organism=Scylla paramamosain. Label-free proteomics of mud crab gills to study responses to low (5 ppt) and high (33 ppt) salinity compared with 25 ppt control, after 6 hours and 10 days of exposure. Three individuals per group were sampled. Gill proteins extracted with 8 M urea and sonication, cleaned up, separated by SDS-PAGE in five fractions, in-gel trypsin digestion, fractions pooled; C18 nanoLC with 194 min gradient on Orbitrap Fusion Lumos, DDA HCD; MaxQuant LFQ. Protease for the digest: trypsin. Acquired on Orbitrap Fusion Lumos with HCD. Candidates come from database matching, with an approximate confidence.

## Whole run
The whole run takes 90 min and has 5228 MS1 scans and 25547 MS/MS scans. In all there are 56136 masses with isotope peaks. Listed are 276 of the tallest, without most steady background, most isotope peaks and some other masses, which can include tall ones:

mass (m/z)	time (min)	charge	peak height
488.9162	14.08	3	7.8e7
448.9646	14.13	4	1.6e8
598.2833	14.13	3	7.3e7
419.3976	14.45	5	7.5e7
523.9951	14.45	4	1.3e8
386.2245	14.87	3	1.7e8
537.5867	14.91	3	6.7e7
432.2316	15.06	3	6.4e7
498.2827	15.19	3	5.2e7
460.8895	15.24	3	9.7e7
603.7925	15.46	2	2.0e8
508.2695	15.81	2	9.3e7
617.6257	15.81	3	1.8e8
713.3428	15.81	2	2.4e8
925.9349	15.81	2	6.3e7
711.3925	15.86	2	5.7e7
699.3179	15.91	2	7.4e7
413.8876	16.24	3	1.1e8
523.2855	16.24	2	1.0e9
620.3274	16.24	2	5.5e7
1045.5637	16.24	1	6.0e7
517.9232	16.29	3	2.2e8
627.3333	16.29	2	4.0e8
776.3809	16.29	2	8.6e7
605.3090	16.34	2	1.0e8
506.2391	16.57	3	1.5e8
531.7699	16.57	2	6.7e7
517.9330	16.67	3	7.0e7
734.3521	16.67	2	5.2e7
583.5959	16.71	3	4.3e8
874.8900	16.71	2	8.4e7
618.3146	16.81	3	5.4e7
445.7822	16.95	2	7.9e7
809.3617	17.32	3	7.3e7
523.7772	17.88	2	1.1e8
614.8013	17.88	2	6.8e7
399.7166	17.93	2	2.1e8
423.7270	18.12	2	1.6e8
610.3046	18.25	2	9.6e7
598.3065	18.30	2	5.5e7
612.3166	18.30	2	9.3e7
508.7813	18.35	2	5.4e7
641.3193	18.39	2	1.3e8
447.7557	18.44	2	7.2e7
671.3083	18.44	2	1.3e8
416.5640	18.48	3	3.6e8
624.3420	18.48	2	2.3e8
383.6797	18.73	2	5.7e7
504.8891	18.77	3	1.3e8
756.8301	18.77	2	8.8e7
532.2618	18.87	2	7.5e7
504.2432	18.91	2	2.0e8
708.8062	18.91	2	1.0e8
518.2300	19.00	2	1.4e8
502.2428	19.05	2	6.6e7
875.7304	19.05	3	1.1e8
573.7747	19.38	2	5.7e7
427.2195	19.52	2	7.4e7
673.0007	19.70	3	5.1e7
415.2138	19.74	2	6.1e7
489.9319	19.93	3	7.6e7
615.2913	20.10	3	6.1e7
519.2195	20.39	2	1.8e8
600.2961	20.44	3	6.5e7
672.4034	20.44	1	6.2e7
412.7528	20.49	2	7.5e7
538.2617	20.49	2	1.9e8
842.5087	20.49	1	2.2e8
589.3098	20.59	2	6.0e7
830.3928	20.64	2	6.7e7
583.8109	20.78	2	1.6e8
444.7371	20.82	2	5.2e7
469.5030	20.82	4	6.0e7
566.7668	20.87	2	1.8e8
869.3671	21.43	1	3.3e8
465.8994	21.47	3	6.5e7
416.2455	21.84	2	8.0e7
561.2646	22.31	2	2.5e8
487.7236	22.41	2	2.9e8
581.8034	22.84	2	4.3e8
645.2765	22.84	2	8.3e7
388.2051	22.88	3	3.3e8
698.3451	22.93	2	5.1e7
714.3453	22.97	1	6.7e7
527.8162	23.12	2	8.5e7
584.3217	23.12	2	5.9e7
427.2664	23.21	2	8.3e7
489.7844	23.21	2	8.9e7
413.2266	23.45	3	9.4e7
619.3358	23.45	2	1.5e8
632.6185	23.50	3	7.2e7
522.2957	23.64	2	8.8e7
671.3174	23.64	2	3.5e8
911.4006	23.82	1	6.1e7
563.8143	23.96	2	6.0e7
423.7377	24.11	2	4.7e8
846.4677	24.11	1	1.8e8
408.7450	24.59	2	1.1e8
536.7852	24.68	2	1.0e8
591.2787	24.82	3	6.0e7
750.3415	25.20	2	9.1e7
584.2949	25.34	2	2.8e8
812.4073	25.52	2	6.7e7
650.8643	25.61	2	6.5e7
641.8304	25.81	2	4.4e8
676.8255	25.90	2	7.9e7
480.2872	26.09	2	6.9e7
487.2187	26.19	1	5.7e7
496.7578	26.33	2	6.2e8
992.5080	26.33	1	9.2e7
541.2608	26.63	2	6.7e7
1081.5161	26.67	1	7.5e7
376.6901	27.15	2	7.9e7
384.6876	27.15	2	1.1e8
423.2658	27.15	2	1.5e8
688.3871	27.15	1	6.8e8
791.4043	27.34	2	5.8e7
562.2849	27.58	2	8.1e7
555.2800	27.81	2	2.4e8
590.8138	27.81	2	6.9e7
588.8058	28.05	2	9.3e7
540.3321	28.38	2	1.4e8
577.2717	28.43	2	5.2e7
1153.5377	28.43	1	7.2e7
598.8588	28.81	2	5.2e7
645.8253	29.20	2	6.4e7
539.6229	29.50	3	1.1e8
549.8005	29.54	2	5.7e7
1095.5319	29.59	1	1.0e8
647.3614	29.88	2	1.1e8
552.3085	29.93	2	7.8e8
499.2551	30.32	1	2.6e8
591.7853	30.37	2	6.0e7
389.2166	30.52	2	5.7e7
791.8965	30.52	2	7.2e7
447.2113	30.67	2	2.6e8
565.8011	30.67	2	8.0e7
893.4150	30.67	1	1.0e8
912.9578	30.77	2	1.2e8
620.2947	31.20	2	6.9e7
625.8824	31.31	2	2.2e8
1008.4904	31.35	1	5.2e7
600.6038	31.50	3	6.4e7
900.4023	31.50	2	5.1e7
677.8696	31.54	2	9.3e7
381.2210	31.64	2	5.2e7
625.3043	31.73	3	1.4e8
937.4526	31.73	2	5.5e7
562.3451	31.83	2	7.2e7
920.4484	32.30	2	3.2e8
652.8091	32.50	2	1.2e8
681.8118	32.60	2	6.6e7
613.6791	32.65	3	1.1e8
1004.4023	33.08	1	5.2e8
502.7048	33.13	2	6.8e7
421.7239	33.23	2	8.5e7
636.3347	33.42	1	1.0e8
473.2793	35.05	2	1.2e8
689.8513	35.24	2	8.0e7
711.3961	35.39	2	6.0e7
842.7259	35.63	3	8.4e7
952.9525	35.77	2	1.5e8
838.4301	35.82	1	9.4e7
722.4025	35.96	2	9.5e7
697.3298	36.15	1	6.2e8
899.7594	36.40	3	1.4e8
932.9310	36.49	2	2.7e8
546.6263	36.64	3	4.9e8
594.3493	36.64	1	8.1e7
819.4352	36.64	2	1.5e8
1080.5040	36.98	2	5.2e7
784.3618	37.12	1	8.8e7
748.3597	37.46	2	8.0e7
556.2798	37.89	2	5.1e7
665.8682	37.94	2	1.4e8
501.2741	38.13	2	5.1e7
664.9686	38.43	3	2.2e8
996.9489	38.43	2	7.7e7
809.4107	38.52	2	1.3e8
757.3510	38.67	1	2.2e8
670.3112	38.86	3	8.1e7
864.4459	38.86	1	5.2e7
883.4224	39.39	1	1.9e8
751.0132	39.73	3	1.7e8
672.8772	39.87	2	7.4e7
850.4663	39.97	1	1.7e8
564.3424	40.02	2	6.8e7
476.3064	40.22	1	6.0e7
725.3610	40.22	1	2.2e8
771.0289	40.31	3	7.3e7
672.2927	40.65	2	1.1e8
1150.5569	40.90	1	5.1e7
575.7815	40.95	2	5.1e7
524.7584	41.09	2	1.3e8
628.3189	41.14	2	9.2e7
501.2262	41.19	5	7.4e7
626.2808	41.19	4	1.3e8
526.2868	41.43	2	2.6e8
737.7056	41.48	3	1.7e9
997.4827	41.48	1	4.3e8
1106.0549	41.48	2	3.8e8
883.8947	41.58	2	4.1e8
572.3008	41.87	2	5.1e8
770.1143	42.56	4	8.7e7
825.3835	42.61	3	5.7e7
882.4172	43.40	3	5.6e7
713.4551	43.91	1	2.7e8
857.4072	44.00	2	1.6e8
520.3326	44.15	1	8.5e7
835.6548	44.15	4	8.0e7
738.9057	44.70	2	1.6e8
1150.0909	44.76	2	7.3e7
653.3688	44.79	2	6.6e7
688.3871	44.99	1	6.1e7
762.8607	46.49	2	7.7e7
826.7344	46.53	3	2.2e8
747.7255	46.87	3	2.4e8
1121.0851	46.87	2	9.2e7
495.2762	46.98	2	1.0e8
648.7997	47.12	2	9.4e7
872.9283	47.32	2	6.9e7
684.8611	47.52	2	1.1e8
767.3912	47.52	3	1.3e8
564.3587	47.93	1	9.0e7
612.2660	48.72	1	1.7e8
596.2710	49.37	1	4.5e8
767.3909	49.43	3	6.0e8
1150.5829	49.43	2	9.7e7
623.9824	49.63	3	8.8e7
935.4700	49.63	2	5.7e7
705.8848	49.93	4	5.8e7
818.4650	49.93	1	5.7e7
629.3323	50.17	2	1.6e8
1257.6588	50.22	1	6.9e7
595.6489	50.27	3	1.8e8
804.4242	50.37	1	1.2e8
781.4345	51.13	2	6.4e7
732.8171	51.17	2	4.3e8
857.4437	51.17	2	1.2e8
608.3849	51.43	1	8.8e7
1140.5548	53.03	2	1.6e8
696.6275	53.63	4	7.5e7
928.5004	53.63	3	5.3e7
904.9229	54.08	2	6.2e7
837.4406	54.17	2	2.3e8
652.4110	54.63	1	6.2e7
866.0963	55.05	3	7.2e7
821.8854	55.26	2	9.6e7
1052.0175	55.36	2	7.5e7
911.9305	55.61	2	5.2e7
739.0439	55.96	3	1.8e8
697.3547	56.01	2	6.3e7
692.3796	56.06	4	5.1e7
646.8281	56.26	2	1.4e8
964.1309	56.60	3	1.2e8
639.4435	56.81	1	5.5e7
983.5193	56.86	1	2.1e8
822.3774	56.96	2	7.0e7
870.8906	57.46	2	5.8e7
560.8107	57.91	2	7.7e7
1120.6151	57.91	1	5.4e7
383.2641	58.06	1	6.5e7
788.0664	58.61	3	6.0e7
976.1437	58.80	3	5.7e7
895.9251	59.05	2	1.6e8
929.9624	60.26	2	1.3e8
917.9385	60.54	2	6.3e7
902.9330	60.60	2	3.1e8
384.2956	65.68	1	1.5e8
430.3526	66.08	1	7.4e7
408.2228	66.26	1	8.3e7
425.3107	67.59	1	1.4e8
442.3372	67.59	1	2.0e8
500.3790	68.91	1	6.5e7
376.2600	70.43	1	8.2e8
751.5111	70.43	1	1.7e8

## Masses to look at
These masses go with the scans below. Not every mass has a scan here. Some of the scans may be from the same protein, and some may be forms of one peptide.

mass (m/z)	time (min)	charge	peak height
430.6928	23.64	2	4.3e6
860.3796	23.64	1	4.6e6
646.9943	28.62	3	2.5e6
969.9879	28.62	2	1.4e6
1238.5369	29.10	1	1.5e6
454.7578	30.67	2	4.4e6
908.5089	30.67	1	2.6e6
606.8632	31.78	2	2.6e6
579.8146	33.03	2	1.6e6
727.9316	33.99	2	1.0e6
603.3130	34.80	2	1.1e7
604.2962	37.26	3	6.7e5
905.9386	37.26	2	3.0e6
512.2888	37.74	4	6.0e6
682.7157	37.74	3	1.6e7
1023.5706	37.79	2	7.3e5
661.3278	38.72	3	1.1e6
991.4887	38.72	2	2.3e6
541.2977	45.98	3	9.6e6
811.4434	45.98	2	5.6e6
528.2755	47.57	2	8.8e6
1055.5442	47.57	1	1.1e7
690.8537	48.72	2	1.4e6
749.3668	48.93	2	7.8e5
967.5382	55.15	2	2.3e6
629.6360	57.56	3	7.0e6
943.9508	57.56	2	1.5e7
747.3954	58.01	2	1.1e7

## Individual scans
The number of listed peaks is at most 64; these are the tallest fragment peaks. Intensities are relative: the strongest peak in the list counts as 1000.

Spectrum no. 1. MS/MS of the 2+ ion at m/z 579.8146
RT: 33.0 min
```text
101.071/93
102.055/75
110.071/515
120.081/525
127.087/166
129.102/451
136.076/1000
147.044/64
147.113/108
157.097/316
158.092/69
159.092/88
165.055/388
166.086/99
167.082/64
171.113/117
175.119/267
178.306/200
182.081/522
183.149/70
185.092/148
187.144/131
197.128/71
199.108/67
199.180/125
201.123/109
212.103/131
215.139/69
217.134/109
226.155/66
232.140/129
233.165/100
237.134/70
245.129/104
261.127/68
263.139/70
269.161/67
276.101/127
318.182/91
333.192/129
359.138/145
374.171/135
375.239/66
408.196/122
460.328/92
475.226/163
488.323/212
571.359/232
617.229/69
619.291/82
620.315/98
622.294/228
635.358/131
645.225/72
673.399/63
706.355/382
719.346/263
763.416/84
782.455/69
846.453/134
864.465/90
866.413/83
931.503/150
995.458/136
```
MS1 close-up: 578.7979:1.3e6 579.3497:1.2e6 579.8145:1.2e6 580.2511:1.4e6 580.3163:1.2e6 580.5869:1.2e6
Assignments:
182.081  y1 +Y
375.239  b3 +KVF
488.323  b4 +L
635.358  b5 +M[+15.9949]
318.182  b5^2
763.416  b6 +Q
864.465  b7 +T
571.359  b5-CH4SO
846.453  b7-H2O
460.328  a4
408.196  FLM[+15.9949] internal
101.071  imm. Q
120.081  imm. F
136.076  imm. Y
Top hit: KVFLM[+15.9949]QTIY [99%]

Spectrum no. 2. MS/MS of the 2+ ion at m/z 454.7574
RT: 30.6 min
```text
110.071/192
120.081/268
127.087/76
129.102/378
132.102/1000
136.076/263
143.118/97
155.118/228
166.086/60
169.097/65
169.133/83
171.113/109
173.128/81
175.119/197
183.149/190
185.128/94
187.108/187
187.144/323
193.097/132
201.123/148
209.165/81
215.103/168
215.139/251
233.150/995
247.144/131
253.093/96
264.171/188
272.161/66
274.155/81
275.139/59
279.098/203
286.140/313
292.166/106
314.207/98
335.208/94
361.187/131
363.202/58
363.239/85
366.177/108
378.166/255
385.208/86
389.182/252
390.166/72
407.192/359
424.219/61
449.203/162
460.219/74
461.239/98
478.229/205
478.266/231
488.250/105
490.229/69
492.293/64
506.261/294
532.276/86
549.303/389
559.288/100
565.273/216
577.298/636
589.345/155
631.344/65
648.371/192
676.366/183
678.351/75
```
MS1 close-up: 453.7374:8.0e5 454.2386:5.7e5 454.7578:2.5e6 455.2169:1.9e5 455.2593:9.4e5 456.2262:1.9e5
Assignments:
132.102  y1 +L
233.150  y2 +T
292.166  b2 +KY
407.192  b3 +D
506.261  b4 +V
577.298  b5 +A
676.366  b6 +V
215.139  y2-H2O
314.207  y3-H2O
274.155  b2-H2O
275.139  b2-NH3
389.182  b3-H2O
390.166  b3-NH3
488.250  b4-H2O
559.288  b5-H2O
264.171  a2
478.266  a4
549.303  a5
648.371  a6
143.118  VA-CO internal
171.113  VA internal
173.128  VT-CO internal
187.108  DV-CO internal
201.123  VT internal
215.103  DV internal
272.161  AVT internal
279.098  YD internal
286.140  DVA internal
378.166  YDV internal
385.208  DVAV internal
449.203  YDVA internal
136.076  imm. Y
Top hit: KYDVAVTL [99%]

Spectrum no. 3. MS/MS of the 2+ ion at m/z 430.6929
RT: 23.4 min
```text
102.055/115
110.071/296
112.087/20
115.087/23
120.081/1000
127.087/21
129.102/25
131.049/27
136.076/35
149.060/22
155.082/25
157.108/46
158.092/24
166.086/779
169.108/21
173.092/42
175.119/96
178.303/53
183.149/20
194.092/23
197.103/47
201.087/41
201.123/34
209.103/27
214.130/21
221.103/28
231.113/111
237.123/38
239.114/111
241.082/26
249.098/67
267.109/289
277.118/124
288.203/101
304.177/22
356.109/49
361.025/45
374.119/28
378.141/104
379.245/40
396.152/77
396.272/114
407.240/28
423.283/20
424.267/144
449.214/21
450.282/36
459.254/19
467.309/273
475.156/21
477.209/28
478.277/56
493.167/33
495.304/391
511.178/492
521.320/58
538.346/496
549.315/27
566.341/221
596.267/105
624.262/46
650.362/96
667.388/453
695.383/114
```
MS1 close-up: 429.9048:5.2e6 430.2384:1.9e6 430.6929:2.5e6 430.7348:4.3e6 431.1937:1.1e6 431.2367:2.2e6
Assignments:
166.086  y1 +F
237.123  y2 +A
267.109  b2 +HE
396.152  b3 +E
511.178  b4 +D
624.262  b5 +I
249.098  b2-H2O
378.141  b3-H2O
493.167  b4-H2O
239.114  a2
596.267  a5
356.109  EED-H2O internal
374.119  EED internal
102.055  imm. E
110.071  imm. H
120.081  imm. F
Top hit: HEEDIAF [95%]

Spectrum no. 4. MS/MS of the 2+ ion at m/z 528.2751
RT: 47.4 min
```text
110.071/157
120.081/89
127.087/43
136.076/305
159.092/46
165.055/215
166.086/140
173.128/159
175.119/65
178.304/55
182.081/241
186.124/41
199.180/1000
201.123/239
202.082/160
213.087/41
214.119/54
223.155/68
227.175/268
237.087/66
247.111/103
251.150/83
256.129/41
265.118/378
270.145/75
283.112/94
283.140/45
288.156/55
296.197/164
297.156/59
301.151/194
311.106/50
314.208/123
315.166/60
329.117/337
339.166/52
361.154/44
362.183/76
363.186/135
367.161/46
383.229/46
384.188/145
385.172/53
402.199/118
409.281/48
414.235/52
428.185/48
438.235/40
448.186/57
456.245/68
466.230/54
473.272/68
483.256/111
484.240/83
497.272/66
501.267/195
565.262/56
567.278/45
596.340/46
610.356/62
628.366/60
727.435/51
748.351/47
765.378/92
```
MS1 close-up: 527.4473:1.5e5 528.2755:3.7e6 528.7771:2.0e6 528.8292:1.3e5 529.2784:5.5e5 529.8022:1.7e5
Assignments:
182.081  y1 +Y
329.117  y2 +M[+15.9949]
428.185  y3 +V
227.175  b2 +II
314.208  b3 +S
628.366  b6 +LSN
727.435  b7 +V
265.118  y2-CH4SO
311.106  y2-H2O
565.262  y5-CH4SO
765.378  y7-CH4SO
296.197  b3-H2O
409.281  b4-H2O
610.356  b6-H2O
199.180  a2
270.145  SLS-H2O internal
283.140  SNV-H2O internal
288.156  SLS internal
297.156  LSN-H2O internal
301.151  SNV internal
315.166  LSN internal
361.154  NVM[+15.9949] internal
402.199  SLSN internal
414.235  LSNV internal
448.186  SNVM[+15.9949] internal
136.076  imm. Y
Top hit: IISLSNVM[+15.9949]Y [99%]

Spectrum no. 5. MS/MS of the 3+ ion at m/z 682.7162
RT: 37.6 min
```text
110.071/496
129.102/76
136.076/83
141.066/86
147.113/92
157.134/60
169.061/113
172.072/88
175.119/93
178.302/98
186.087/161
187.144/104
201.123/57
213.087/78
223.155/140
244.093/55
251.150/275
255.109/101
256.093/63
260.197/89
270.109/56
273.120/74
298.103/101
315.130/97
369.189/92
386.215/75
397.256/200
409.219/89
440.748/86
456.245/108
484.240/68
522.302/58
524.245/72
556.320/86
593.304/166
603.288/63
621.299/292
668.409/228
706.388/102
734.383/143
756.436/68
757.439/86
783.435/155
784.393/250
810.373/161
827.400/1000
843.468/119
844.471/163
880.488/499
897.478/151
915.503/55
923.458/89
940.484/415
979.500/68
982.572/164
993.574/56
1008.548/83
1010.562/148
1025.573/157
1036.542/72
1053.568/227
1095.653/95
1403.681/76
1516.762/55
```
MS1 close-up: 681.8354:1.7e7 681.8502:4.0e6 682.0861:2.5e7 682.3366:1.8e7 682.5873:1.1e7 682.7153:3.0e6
Assignments:
147.113  y1 +K
260.197  y2 +L
397.256  y3 +H
668.409  y6 +TGL
783.435  y7 +D
880.488  y8 +P
440.748  y8^2
993.574  y9 +L
827.400  b7
940.484  b8 +L
1053.568  b9 +L
129.102  y1-H2O
810.373  b7-NH3
923.458  b8-NH3
1036.542  b9-NH3
1025.573  a9
213.087  PD internal
223.155  LH-CO internal
251.150  LH internal
409.219  TGLH internal
484.240  PDTGL internal
621.299  PDTGLH internal
110.071  imm. H
Top hit: RPK[+43.0058]EGTDLLLPDTGLHLK [90%]

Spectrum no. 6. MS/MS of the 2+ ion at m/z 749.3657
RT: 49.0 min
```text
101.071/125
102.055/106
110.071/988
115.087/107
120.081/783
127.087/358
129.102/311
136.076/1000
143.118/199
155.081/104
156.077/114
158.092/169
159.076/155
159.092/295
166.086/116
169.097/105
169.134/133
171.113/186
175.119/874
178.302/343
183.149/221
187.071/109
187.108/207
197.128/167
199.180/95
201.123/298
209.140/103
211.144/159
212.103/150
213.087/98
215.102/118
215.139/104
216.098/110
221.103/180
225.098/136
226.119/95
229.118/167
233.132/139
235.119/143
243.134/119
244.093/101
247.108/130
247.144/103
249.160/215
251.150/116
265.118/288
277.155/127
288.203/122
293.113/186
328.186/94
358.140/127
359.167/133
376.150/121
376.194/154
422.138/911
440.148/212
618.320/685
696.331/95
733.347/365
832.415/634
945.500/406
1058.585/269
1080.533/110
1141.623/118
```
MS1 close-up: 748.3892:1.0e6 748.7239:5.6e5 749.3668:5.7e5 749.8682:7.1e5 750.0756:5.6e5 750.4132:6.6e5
Assignments:
175.119  y1 +R
376.194  y3 +NS
618.320  y5 +LE
733.347  y6 +D
832.415  y7 +V
945.500  y8 +L
1058.585  y9 +L
293.113  b2 +EY
440.148  b3 +M[+15.9949]
158.092  y1-NH3
359.167  y3-NH3
1141.623  y10-CH4SO
376.150  b3-CH4SO
422.138  b3-H2O
102.055  a1
265.118  a2
187.108  VD-CO internal
201.123  DL-CO internal
215.102  VD internal
215.139  LE-CO internal
216.098  EN-CO internal
229.118  DL internal
243.134  LE internal
244.093  EN internal
328.186  LVD internal
136.076  imm. Y
Top hit: EYM[+15.9949]LLVDLENSR [99%]

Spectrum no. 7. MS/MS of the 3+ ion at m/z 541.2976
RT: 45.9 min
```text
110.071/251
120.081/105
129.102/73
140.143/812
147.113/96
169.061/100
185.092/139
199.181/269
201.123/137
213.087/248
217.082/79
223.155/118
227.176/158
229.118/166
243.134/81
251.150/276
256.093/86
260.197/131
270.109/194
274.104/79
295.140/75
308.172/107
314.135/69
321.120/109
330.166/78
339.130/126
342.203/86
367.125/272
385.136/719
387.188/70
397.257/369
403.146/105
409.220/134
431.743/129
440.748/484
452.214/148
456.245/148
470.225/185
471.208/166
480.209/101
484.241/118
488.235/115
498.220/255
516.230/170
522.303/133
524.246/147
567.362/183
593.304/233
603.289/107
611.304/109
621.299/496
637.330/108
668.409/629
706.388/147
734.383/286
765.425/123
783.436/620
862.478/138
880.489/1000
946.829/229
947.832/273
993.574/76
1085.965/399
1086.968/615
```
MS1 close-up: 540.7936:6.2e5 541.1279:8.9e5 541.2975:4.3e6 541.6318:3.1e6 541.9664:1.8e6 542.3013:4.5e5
Compared with scan 5, this peptide measures about 424.26 Da lighter. Recurring here: that scan's y1, y2, y3, y6, y7, y8, y8^2 and y9. Shifted by that mass: that scan's b7 to 403.146 (b4 here), b8 to 516.230 (b5 here).
Assignments:
147.113  y1 +K
260.197  y2 +L
397.257  y3 +H
567.362  y5 +GL
668.409  y6 +T
783.436  y7 +D
880.489  y8 +P
440.748  y8^2
993.574  y9 +L
403.146  b4
516.230  b5 +L
129.102  y1-H2O
765.425  y7-H2O
862.478  y8-H2O
431.743  y8-H2O^2
169.061  b2-H2O
270.109  b3-H2O
385.136  b4-H2O
498.220  b5-H2O
611.304  b6-H2O
488.235  a5
185.092  PD-CO internal
199.181  LL-CO internal
201.123  DL-CO internal
213.087  PD internal
217.082  TD internal
223.155  LH-CO internal
227.176  LL internal
229.118  DL internal
251.150  LH internal
256.093  GTD-H2O internal
274.104  GTD internal
308.172  GLH internal
314.135  PDT internal
330.166  TDL internal
342.203  DLL internal
387.188  GTDL internal
409.220  TGLH internal
484.241  PDTGL internal
621.299  PDTGLH internal
110.071  imm. H
Top hit: EGTDLLLPDTGLHLK [99%]

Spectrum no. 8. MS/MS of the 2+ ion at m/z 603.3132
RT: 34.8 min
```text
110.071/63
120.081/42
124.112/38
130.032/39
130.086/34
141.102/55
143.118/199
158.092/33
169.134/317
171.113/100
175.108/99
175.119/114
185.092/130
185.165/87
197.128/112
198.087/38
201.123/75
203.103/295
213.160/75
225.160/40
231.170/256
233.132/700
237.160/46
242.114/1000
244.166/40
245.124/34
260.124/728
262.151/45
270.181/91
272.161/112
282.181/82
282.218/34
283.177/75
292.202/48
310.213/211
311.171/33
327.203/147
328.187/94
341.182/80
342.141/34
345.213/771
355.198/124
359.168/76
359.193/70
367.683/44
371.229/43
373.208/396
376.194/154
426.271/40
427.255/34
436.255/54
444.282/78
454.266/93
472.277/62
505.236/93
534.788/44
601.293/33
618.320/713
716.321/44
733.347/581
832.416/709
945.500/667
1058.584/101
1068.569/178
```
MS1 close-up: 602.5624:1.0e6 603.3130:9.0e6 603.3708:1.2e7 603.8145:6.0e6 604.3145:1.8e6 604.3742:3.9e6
Compared with scan 6, the neutral mass is about 292.10 Da lighter. The peaks in common include scan 6's y1, y3, y5, y6, y7, y8 and y9.
Assignments:
175.119  y1 +R
262.151  y2 +S
376.194  y3 +N
505.236  y4 +E
618.320  y5 +L
733.347  y6 +D
832.416  y7 +V
945.500  y8 +L
1058.584  y9 +L
158.092  y1-NH3
245.124  y2-NH3
359.168  y3-NH3
601.293  y5-NH3
716.321  y6-NH3
197.128  b2-CH4SO
310.213  b3-CH4SO
233.132  a2
328.187  LVD internal
Top hit: M[+15.9949]LLVDLENSR [99%]

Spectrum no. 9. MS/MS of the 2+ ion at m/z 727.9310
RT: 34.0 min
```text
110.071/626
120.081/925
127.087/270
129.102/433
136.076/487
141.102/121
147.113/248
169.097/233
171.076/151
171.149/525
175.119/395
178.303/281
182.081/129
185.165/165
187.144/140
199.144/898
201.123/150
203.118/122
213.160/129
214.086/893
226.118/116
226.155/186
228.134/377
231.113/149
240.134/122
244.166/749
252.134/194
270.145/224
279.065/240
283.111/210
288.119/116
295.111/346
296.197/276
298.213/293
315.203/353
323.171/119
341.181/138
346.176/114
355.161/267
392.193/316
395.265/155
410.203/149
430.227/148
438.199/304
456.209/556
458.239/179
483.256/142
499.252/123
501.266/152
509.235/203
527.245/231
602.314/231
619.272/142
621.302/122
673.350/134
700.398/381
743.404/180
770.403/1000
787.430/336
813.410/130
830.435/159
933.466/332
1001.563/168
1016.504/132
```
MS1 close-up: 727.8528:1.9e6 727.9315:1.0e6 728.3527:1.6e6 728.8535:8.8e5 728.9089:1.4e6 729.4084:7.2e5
Assignments:
147.113  y1 +K
743.404  y6
830.435  y7 +S
199.144  b2 +VV
298.213  b3 +V
129.102  y1-H2O
201.123  y2-NH3
813.410  y7-NH3
171.149  a2
Top hit: VVVLTISPEQK[+43.0058]AK [35%]

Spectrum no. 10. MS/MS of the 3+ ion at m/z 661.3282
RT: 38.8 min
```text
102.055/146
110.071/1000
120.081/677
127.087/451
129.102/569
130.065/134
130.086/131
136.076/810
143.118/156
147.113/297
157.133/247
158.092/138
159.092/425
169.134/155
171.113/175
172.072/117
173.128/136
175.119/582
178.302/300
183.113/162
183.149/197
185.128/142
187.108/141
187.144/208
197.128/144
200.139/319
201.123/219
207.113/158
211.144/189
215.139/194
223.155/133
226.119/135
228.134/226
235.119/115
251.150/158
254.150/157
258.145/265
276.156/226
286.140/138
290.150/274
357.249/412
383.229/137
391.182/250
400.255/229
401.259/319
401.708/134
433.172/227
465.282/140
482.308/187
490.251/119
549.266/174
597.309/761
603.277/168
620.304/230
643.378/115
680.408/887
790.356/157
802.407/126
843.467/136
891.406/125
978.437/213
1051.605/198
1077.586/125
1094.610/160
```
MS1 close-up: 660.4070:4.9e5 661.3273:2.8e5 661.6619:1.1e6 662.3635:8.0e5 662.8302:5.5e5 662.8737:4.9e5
Assignments:
147.113  y1 +K
276.156  y2 +E
391.182  y3 +D
490.251  y4 +V
790.356  y7 +EGN
891.406  y8 +T
978.437  y9 +S
549.266  b4
620.304  b5 +A
129.102  y1-H2O
130.086  y1-NH3
258.145  y2-H2O
433.172  b3-NH3
603.277  b5-NH3
802.407  b7-H2O
401.708  b7-H2O^2
286.140  DVA internal
102.055  imm. E
136.076  imm. Y
Top hit: K[+43.0058]YDVAVTLASTEGNVDEK [90%]

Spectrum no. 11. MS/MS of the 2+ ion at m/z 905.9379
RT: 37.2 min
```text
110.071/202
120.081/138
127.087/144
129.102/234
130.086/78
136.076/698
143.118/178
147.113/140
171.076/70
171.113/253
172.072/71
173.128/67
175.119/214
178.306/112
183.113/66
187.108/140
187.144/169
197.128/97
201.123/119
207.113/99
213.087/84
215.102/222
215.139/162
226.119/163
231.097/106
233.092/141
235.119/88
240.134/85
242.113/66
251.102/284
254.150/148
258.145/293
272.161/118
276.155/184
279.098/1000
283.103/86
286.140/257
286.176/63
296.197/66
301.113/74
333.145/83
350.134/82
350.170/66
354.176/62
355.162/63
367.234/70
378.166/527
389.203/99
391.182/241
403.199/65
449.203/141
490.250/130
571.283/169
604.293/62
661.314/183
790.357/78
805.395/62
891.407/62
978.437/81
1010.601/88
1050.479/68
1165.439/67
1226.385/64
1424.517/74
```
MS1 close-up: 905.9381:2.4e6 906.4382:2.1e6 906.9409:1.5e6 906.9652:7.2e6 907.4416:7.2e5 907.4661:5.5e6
Against scan 10, the neutral mass is about 171.10 Da lighter. The peaks in common include scan 10's y1, y2, y3, y4, y7, y8 and y9. Shifted by that mass: that scan's b4 to 378.166 (b3 here), b5 to 449.203 (b4 here).
Assignments:
147.113  y1 +K
276.155  y2 +E
391.182  y3 +D
490.250  y4 +V
604.293  y5 +N
661.314  y6 +G
790.357  y7 +E
891.407  y8 +T
978.437  y9 +S
279.098  b2 +YD
378.166  b3 +V
449.203  b4 +A
129.102  y1-H2O
130.086  y1-NH3
258.145  y2-H2O
251.102  a2
350.170  a3
143.118  VA-CO internal
171.113  VA internal
172.072  GN internal
173.128  VT-CO internal
183.113  VT-H2O internal
187.108  DV-CO internal
187.144  TL-CO internal
197.128  TL-H2O internal
201.123  VT internal
213.087  TE-H2O internal
215.102  DV internal
215.139  TL internal
231.097  TE internal
254.150  AVT-H2O internal
272.161  AVT internal
283.103  EGN-H2O internal
286.140  DVA internal
286.176  TLA internal
301.113  EGN internal
136.076  imm. Y
Top hit: YDVAVTLASTEGNVDEK [99%]

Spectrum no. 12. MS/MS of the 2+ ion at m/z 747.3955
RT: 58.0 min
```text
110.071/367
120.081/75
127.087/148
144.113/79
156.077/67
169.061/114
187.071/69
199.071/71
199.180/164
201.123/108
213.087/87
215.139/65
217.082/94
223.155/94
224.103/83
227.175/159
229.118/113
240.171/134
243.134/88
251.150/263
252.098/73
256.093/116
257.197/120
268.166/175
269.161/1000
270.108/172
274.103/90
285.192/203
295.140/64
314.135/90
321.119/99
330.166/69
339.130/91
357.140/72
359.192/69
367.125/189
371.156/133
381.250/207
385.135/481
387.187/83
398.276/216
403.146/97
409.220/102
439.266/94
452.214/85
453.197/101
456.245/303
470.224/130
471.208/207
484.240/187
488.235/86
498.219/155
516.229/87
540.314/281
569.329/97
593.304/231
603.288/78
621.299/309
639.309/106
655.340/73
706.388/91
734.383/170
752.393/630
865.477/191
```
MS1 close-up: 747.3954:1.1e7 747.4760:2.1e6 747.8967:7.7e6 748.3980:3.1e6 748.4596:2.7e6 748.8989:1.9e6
Compared with scan 7, this peptide measures about 128.09 Da lighter. Recurring here: that scan's b4 and b5. Moved by the same mass: scan 7's y3 to 269.161 (y2 here), y5 to 439.266 (y4 here), y6 to 540.314 (y5 here), y7 to 655.340 (y6 here), y8 to 752.393 (y7 here).
Assignments:
269.161  y2 +HL
439.266  y4 +GL
540.314  y5 +T
655.340  y6 +D
752.393  y7 +P
865.477  y8 +L
187.071  b2 +EG
403.146  b4 +TD
516.229  b5 +L
251.150  y2-H2O
734.383  y7-H2O
169.061  b2-H2O
270.108  b3-H2O
385.135  b4-H2O
498.219  b5-H2O
488.235  a5
256.093  GTD-H2O internal
274.103  GTD internal
314.135  PDT internal
330.166  TDL internal
371.156  PDTG internal
387.187  GTDL internal
409.220  TGLH internal
484.240  PDTGL internal
621.299  PDTGLH internal
110.071  imm. H
Top hit: EGTDLLLPDTGLHL [99%]

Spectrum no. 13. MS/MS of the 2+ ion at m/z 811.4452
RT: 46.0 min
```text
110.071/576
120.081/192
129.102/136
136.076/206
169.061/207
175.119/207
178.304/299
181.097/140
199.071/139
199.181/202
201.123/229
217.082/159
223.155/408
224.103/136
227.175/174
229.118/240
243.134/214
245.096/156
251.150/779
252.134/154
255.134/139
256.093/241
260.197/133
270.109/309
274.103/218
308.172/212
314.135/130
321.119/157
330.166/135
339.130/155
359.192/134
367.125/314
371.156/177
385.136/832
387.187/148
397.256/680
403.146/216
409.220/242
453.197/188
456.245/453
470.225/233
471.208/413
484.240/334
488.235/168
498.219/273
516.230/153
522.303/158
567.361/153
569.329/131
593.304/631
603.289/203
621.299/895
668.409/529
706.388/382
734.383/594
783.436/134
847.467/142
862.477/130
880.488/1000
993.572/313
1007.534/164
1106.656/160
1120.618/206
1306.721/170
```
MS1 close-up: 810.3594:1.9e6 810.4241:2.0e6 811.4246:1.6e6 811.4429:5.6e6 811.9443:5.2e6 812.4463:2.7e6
Same neutral mass as scan 7, at another charge and at about the same time. Shared peaks include scan 7's b5, y2, y3, y5, y6, y7, y8 and y9.
Assignments:
260.197  y2 +LK
397.256  y3 +H
567.361  y5 +GL
668.409  y6 +T
783.436  y7 +D
880.488  y8 +P
993.572  y9 +L
1106.656  y10 +L
403.146  b4
516.230  b5 +L
129.102  y1-H2O
862.477  y8-H2O
169.061  b2-H2O
270.109  b3-H2O
385.136  b4-H2O
498.219  b5-H2O
488.235  a5
256.093  GTD-H2O internal
274.103  GTD internal
308.172  GLH internal
314.135  PDT internal
330.166  TDL internal
371.156  PDTG internal
387.187  GTDL internal
409.220  TGLH internal
484.240  PDTGL internal
621.299  PDTGLH internal
110.071  imm. H
Top hit: EGTDLLLPDTGLHLK [99%]

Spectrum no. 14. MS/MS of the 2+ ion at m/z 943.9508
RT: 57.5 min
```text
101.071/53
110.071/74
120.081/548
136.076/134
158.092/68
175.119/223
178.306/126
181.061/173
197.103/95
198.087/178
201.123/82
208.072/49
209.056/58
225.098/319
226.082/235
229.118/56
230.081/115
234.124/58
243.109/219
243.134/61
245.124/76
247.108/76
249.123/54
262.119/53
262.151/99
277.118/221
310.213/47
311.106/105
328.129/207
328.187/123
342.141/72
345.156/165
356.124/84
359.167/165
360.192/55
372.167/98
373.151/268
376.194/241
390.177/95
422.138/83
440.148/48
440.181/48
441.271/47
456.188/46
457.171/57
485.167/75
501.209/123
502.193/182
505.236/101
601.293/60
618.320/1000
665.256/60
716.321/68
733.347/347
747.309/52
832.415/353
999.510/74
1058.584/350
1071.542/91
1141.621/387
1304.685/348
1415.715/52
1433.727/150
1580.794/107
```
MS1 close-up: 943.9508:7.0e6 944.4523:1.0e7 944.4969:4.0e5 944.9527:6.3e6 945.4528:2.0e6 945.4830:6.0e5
Relative to scan 6, this peptide measures about 389.17 Da heavier. Shared peaks include scan 6's y1, y3, y5, y6, y7 and y9.
Assignments:
175.119  y1 +R
262.151  y2 +S
376.194  y3 +N
505.236  y4 +E
618.320  y5 +L
733.347  y6 +D
832.415  y7 +V
1058.584  y9 +LL
243.109  b2 +QN
390.177  b3 +F
158.092  y1-NH3
245.124  y2-NH3
359.167  y3-NH3
601.293  y5-NH3
716.321  y6-NH3
1141.621  y10-CH4SO
1304.685  y11-CH4SO
1433.727  y12-CH4SO
1580.794  y13-CH4SO
225.098  b2-H2O
226.082  b2-NH3
372.167  b3-H2O
373.151  b3-NH3
501.209  b4-H2O
502.193  b4-NH3
665.256  b5-NH3
101.071  a1
201.123  DL-CO internal
229.118  DL internal
234.124  NF-CO internal
243.134  LE internal
249.123  FE-CO internal
262.119  NF internal
277.118  FE internal
311.106  YM[+15.9949] internal
328.187  LVD internal
422.138  EYM[+15.9949]-H2O internal
440.148  EYM[+15.9949] internal
440.181  FEY internal
441.271  LLVD internal
120.081  imm. F
136.076  imm. Y
Top hit: QNFEYM[+15.9949]LLVDLENSR [99%]

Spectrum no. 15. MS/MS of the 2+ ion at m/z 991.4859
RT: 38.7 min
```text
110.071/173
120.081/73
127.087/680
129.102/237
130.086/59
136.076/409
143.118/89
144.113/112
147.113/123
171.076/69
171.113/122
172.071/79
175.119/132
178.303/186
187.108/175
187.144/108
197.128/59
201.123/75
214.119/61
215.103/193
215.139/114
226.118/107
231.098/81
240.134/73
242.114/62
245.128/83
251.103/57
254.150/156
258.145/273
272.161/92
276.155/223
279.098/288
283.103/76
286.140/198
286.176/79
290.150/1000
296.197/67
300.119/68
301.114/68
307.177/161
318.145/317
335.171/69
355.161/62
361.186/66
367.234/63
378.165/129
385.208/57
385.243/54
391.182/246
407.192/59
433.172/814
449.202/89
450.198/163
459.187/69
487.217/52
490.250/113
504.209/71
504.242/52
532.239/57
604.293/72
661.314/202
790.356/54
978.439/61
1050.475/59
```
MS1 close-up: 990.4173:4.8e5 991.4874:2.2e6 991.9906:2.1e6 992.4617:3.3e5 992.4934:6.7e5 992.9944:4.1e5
Same neutral mass as scan 10, at another charge and at about the same time. The peaks in common include that scan's y1, y2, y3, y4, y7 and y9.
Assignments:
147.113  y1 +K
276.155  y2 +E
391.182  y3 +D
490.250  y4 +V
604.293  y5 +N
661.314  y6 +G
790.356  y7 +E
978.439  y9 +ST
335.171  b2 +K[+43.0058]Y
450.198  b3 +D
129.102  y1-H2O
130.086  y1-NH3
258.145  y2-H2O
318.145  b2-NH3
433.172  b3-NH3
532.239  b4-NH3
144.113  a1
307.177  a2
254.150  AVT-H2O internal
272.161  AVT internal
283.103  EGN-H2O internal
286.140  DVA internal
286.176  TLA internal
301.114  EGN internal
378.165  YDV internal
385.208  DVAV internal
385.243  AVTL internal
449.202  YDVA internal
136.076  imm. Y
Top hit: K[+43.0058]YDVAVTLASTEGNVDEK [85%]

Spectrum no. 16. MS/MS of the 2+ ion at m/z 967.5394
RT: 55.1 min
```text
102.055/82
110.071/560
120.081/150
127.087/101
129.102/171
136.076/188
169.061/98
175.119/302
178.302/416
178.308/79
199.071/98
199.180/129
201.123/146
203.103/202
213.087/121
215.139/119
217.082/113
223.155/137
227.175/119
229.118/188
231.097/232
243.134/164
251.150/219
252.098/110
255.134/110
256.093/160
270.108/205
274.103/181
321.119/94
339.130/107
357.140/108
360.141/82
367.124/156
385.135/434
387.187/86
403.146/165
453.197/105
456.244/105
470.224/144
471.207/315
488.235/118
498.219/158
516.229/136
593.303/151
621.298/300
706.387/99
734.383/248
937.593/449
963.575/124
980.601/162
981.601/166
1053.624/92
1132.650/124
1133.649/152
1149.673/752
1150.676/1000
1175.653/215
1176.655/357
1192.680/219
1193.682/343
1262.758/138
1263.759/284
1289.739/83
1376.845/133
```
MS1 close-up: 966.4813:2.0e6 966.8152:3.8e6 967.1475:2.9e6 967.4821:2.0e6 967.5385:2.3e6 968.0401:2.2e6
Assignments: no ion series assigned
Top hit: unassigned

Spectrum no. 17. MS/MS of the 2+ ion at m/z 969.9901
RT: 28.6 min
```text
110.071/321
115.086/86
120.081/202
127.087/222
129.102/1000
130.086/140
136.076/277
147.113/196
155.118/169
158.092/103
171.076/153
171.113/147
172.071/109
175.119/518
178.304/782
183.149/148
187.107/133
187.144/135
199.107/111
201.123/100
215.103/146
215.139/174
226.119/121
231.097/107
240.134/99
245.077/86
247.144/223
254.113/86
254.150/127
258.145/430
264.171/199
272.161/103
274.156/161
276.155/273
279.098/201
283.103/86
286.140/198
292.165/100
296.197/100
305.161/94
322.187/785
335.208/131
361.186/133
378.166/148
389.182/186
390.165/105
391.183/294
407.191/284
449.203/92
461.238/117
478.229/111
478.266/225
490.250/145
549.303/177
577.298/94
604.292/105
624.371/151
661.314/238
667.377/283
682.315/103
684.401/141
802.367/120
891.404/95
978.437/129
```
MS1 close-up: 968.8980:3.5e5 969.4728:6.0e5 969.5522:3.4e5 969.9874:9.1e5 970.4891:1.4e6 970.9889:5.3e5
Compared with scan 15, the neutral mass is about 42.99 Da lighter. Shared peaks include that scan's y1, y2, y3, y4, y5, y6 and y9.
Assignments:
147.113  y1 +K
276.155  y2 +E
391.183  y3 +D
490.250  y4 +V
604.292  y5 +N
661.314  y6 +G
891.404  y8 +TE
978.437  y9 +S
292.165  b2 +KY
407.191  b3 +D
577.298  b5 +VA
129.102  y1-H2O
130.086  y1-NH3
258.145  y2-H2O
274.156  b2-H2O
389.182  b3-H2O
390.165  b3-NH3
264.171  a2
549.303  a5
254.150  AVT-H2O internal
272.161  AVT internal
286.140  DVA internal
378.166  YDV internal
449.203  YDVA internal
136.076  imm. Y
Top hit: KYDVAVTLASTEGNVDEK [99%]

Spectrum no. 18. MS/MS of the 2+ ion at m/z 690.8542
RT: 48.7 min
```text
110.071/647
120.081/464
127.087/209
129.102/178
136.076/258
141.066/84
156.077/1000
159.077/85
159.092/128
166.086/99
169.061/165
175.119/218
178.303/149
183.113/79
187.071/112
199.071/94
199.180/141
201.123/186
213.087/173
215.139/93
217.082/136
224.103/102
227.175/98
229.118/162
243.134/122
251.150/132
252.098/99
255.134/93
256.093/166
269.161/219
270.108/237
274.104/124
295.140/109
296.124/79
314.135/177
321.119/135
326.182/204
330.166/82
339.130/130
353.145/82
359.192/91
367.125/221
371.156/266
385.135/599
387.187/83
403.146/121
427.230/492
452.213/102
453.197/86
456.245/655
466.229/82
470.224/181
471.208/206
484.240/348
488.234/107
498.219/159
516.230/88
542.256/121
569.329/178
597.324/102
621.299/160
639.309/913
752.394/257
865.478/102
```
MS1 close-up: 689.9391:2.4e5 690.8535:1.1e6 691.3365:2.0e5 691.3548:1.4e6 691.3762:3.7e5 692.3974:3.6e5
Relative to scan 12, this peptide measures about 113.08 Da lighter. Recurring here: that scan's b2, b4 and b5. Shifted by that mass: that scan's y2 to 156.077 (y1 here), y4 to 326.182 (y3 here), y5 to 427.230 (y4 here), y6 to 542.256 (y5 here), y7 to 639.309 (y6 here).
Assignments:
156.077  y1 +H
269.161  y2 +L
326.182  y3 +G
427.230  y4 +T
542.256  y5 +D
639.309  y6 +P
752.394  y7 +L
865.478  y8 +L
187.071  b2 +EG
403.146  b4 +TD
516.230  b5 +L
251.150  y2-H2O
621.299  y6-H2O
169.061  b2-H2O
270.108  b3-H2O
385.135  b4-H2O
498.219  b5-H2O
159.077  a2
488.234  a5
199.071  TD-H2O internal
199.180  LL-CO internal
201.123  DL-CO internal
213.087  PD internal
217.082  TD internal
227.175  LL internal
229.118  DL internal
256.093  GTD-H2O internal
274.104  GTD internal
296.124  PDT-H2O internal
314.135  PDT internal
330.166  TDL internal
371.156  PDTG internal
387.187  GTDL internal
484.240  PDTGL internal
110.071  imm. H
Top hit: EGTDLLLPDTGLH [99%]

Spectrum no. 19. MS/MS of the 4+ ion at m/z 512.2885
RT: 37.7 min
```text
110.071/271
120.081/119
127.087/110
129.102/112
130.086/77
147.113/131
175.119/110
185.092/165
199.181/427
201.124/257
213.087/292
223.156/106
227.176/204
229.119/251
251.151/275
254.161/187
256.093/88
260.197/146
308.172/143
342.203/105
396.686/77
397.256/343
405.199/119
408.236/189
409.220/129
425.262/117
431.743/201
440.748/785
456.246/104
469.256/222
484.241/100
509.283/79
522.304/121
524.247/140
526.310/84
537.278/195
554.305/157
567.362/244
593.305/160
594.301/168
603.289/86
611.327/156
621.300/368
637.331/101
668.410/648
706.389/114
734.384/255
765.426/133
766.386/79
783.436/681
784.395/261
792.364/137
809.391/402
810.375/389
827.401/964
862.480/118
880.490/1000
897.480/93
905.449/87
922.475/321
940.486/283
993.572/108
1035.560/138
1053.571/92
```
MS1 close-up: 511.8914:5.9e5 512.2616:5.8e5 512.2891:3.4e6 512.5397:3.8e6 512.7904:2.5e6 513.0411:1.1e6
The same neutral mass as scan 5, at another charge and at about the same time. The peaks in common include scan 5's y1, y2, y3, y6, y7, y8, y8^2 and y9.
Assignments:
147.113  y1 +K
260.197  y2 +L
397.256  y3 +H
567.362  y5 +GL
668.410  y6 +T
783.436  y7 +D
880.490  y8 +P
440.748  y8^2
993.572  y9 +L
254.161  b2 +RP
425.262  b3 +K[+43.0058]
554.305  b4 +E
611.327  b5 +G
827.401  b7 +TD
940.486  b8 +L
1053.571  b9 +L
129.102  y1-H2O
130.086  y1-NH3
765.426  y7-H2O
862.480  y8-H2O
431.743  y8-H2O^2
408.236  b3-NH3
537.278  b4-NH3
594.301  b5-NH3
809.391  b7-H2O
810.375  b7-NH3
405.199  b7-H2O^2
922.475  b8-H2O
1035.560  b9-H2O
526.310  a4
185.092  PD-CO internal
199.181  LL-CO internal
201.124  DL-CO internal
213.087  PD internal
223.156  LH-CO internal
227.176  LL internal
229.119  DL internal
251.151  LH internal
308.172  GLH internal
342.203  DLL internal
409.220  TGLH internal
484.241  PDTGL internal
621.300  PDTGLH internal
110.071  imm. H
Top hit: RPK[+43.0058]EGTDLLLPDTGLHLK [85%]

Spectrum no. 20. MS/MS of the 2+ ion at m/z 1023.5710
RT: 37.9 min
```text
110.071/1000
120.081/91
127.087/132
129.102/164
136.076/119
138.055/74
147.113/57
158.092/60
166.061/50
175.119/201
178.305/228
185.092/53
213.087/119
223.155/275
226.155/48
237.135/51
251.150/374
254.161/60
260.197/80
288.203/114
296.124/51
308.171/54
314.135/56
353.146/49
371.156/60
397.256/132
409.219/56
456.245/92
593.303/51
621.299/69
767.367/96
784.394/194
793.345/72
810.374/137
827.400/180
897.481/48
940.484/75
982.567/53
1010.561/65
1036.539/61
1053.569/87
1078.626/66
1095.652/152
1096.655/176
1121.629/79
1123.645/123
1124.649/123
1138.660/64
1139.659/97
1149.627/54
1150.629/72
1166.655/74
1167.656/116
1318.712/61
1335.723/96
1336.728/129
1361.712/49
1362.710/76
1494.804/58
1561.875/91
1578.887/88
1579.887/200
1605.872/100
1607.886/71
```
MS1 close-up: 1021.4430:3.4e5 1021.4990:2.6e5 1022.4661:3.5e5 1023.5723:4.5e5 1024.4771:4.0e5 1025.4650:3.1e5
Assignments:
147.113  y1 +K
260.197  y2 +L
397.256  y3 +H
254.161  b2 +RP
827.400  b7
940.484  b8 +L
1053.569  b9 +L
1166.655  b10 +L
129.102  y1-H2O
237.135  b2-NH3
810.374  b7-NH3
1036.539  b9-NH3
1149.627  b10-NH3
1361.712  b12-NH3
1138.660  a10
296.124  PDT-H2O internal
308.171  GLH internal
314.135  PDT internal
371.156  PDTG internal
409.219  TGLH internal
621.299  PDTGLH internal
110.071  imm. H
1150.629  b10-NH3 isotope
1362.710  b12-NH3 isotope
Top hit: RPK[+43.0058]EGTDLLLPDTGLHLK [35%]

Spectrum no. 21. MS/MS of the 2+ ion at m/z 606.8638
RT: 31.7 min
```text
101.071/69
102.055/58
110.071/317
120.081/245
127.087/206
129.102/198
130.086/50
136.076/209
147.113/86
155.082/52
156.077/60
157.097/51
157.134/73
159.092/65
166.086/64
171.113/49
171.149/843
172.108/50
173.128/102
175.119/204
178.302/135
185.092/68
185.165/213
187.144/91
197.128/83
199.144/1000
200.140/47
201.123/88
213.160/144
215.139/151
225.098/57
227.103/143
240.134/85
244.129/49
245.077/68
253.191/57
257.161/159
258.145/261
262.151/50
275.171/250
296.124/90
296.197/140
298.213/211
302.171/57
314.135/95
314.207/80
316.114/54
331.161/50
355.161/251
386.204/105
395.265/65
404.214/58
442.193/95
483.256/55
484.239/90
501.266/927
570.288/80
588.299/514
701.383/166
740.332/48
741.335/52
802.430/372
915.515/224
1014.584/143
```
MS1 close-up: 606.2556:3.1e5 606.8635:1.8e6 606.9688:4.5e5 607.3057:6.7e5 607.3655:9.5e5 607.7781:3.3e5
Assignments:
147.113  y1 +K
275.171  y2 +Q
404.214  y3 +E
501.266  y4 +P
588.299  y5 +S
701.383  y6 +I
802.430  y7 +T
915.515  y8 +L
1014.584  y9 +V
199.144  b2 +VV
298.213  b3 +V
129.102  y1-H2O
130.086  y1-NH3
257.161  y2-H2O
258.145  y2-NH3
386.204  y3-H2O
483.256  y4-H2O
484.239  y4-NH3
570.288  y5-H2O
171.149  a2
157.097  SP-CO internal
173.128  IS-CO internal
185.092  SP internal
185.165  VL-CO internal
187.144  LT-CO internal
197.128  LT-H2O internal
201.123  IS internal
213.160  VL internal
215.139  LT internal
227.103  PE internal
296.124  SPE-H2O internal
296.197  VLT-H2O internal
302.171  TIS internal
314.135  SPE internal
314.207  VLT internal
355.161  PEQ internal
442.193  SPEQ internal
101.071  imm. Q
102.055  imm. E
Top hit: VVVLTISPEQK [99%]

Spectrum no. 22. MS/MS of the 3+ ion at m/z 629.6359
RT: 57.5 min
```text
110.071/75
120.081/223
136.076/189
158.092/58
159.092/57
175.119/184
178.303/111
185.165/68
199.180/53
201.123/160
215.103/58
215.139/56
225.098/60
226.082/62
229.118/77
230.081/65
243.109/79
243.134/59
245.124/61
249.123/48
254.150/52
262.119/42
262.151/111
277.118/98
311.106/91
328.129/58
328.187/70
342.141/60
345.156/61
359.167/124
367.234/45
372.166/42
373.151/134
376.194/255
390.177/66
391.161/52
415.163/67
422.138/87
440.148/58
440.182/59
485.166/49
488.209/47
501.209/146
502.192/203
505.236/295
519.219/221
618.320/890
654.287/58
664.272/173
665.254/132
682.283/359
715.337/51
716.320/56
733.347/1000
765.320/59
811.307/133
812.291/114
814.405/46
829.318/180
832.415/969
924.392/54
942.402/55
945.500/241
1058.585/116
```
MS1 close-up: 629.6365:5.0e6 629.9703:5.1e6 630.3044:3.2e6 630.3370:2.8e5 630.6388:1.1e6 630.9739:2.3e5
The same neutral mass as scan 14, in a different charge state and at about the same time. Shared peaks include scan 14's y1, y2, y3, y4, y5, y6, y7 and y9.
Assignments:
175.119  y1 +R
262.151  y2 +S
376.194  y3 +N
505.236  y4 +E
618.320  y5 +L
733.347  y6 +D
832.415  y7 +V
945.500  y8 +L
1058.585  y9 +L
243.109  b2 +QN
390.177  b3 +F
519.219  b4 +E
682.283  b5 +Y
829.318  b6 +M[+15.9949]
942.402  b7 +L
158.092  y1-NH3
245.124  y2-NH3
359.167  y3-NH3
488.209  y4-NH3
715.337  y6-H2O
716.320  y6-NH3
814.405  y7-H2O
225.098  b2-H2O
226.082  b2-NH3
372.166  b3-H2O
373.151  b3-NH3
501.209  b4-H2O
502.192  b4-NH3
664.272  b5-H2O
665.254  b5-NH3
765.320  b6-CH4SO
811.307  b6-H2O
812.291  b6-NH3
924.392  b7-H2O
654.287  a5
201.123  DL-CO internal
215.103  VD internal
215.139  LE-CO internal
229.118  DL internal
243.134  LE internal
249.123  FE-CO internal
262.119  NF internal
277.118  FE internal
311.106  YM[+15.9949] internal
328.187  LVD internal
391.161  NFE internal
422.138  EYM[+15.9949]-H2O internal
440.148  EYM[+15.9949] internal
440.182  FEY internal
120.081  imm. F
136.076  imm. Y
Top hit: QNFEYM[+15.9949]LLVDLENSR [99%]

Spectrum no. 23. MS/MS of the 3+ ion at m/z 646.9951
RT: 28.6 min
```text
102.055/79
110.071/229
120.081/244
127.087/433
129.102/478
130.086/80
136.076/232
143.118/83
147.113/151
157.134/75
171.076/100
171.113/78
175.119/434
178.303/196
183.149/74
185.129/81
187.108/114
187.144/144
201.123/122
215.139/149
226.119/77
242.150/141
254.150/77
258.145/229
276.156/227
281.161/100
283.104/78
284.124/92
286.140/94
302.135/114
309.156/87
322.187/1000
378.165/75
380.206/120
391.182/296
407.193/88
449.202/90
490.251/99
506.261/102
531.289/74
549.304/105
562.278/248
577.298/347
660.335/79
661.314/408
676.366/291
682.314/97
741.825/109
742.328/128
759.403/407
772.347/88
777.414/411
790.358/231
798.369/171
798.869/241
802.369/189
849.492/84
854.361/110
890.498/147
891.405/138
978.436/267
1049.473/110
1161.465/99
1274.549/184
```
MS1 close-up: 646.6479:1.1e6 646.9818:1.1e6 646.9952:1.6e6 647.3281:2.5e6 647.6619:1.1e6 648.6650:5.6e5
The same neutral mass as scan 17, in a different charge state and at about the same time. The peaks in common include that scan's b5, y1, y2, y3, y4, y6, y8 and y9.
Assignments:
147.113  y1 +K
276.156  y2 +E
391.182  y3 +D
490.251  y4 +V
661.314  y6 +GN
790.358  y7 +E
891.405  y8 +T
978.436  y9 +S
1049.473  y10 +A
407.193  b3 +KYD
506.261  b4 +V
577.298  b5 +A
676.366  b6 +V
777.414  b7 +T
890.498  b8 +L
129.102  y1-H2O
130.086  y1-NH3
258.145  y2-H2O
772.347  y7-H2O
759.403  b7-H2O
380.206  b7-H2O^2
549.304  a5
286.140  DVA internal
378.165  YDV internal
449.202  YDVA internal
102.055  imm. E
136.076  imm. Y
Top hit: KYDVAVTLASTEGNVDEK [99%]

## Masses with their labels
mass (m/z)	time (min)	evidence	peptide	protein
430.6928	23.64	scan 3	HEEDIAF	Clotting protein (A0A3G1VUM8)
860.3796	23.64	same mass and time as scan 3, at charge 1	HEEDIAF	Clotting protein (A0A3G1VUM8)
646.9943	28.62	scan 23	KYDVAVTLASTEGNVDEK	Clotting protein (A0A3G1VUM8)
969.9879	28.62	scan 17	KYDVAVTLASTEGNVDEK	Clotting protein (A0A3G1VUM8)
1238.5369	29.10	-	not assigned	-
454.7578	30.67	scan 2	KYDVAVTL	Clotting protein (A0A3G1VUM8)
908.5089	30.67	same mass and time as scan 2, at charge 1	KYDVAVTL	Clotting protein (A0A3G1VUM8)
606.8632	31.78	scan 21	VVVLTISPEQK	Clotting protein (A0A3G1VUM8)
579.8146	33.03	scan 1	KVFLM[+15.9949]QTIY	Clotting protein (A0A3G1VUM8)
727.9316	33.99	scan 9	VVVLTISPEQK[+43.0058]AK (only a guess)	Clotting protein (A0A3G1VUM8), if the peptide is right
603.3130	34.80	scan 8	M[+15.9949]LLVDLENSR	Clotting protein (A0A3G1VUM8)
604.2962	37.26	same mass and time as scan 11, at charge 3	YDVAVTLASTEGNVDEK	Clotting protein (A0A3G1VUM8)
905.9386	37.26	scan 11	YDVAVTLASTEGNVDEK	Clotting protein (A0A3G1VUM8)
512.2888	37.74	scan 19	RPK[+43.0058]EGTDLLLPDTGLHLK	Clotting protein (A0A3G1VUM8)
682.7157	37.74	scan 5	RPK[+43.0058]EGTDLLLPDTGLHLK	Clotting protein (A0A3G1VUM8)
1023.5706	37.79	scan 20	RPK[+43.0058]EGTDLLLPDTGLHLK (only a guess)	Clotting protein (A0A3G1VUM8), if the peptide is right
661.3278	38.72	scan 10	K[+43.0058]YDVAVTLASTEGNVDEK	Clotting protein (A0A3G1VUM8)
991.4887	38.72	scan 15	K[+43.0058]YDVAVTLASTEGNVDEK	Clotting protein (A0A3G1VUM8)
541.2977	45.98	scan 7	EGTDLLLPDTGLHLK	Clotting protein (A0A3G1VUM8)
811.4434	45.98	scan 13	EGTDLLLPDTGLHLK	Clotting protein (A0A3G1VUM8)
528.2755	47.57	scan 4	IISLSNVM[+15.9949]Y	Clotting protein (A0A3G1VUM8)
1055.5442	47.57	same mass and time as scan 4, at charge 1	IISLSNVM[+15.9949]Y	Clotting protein (A0A3G1VUM8)
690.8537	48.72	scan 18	EGTDLLLPDTGLH	Clotting protein (A0A3G1VUM8)
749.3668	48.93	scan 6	EYM[+15.9949]LLVDLENSR	Clotting protein (A0A3G1VUM8)
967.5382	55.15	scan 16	not assigned	-
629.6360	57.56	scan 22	QNFEYM[+15.9949]LLVDLENSR	Clotting protein (A0A3G1VUM8)
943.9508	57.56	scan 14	QNFEYM[+15.9949]LLVDLENSR	Clotting protein (A0A3G1VUM8)
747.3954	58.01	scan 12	EGTDLLLPDTGLHL	Clotting protein (A0A3G1VUM8)

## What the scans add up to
- Scans 1, 2, 3, 4, 5, 6, 7, 8, 10, 11, 12, 13, 14, 15, 17, 18, 19, 21, 22 and 23: 14 peptides of Clotting protein (A0A3G1VUM8). These scans cover residues 860-866, 928-938, 941-949, 982-999, 1018-1041 and 1148-1165 of its 1537 residues. Scans 9 and 20 may belong here too.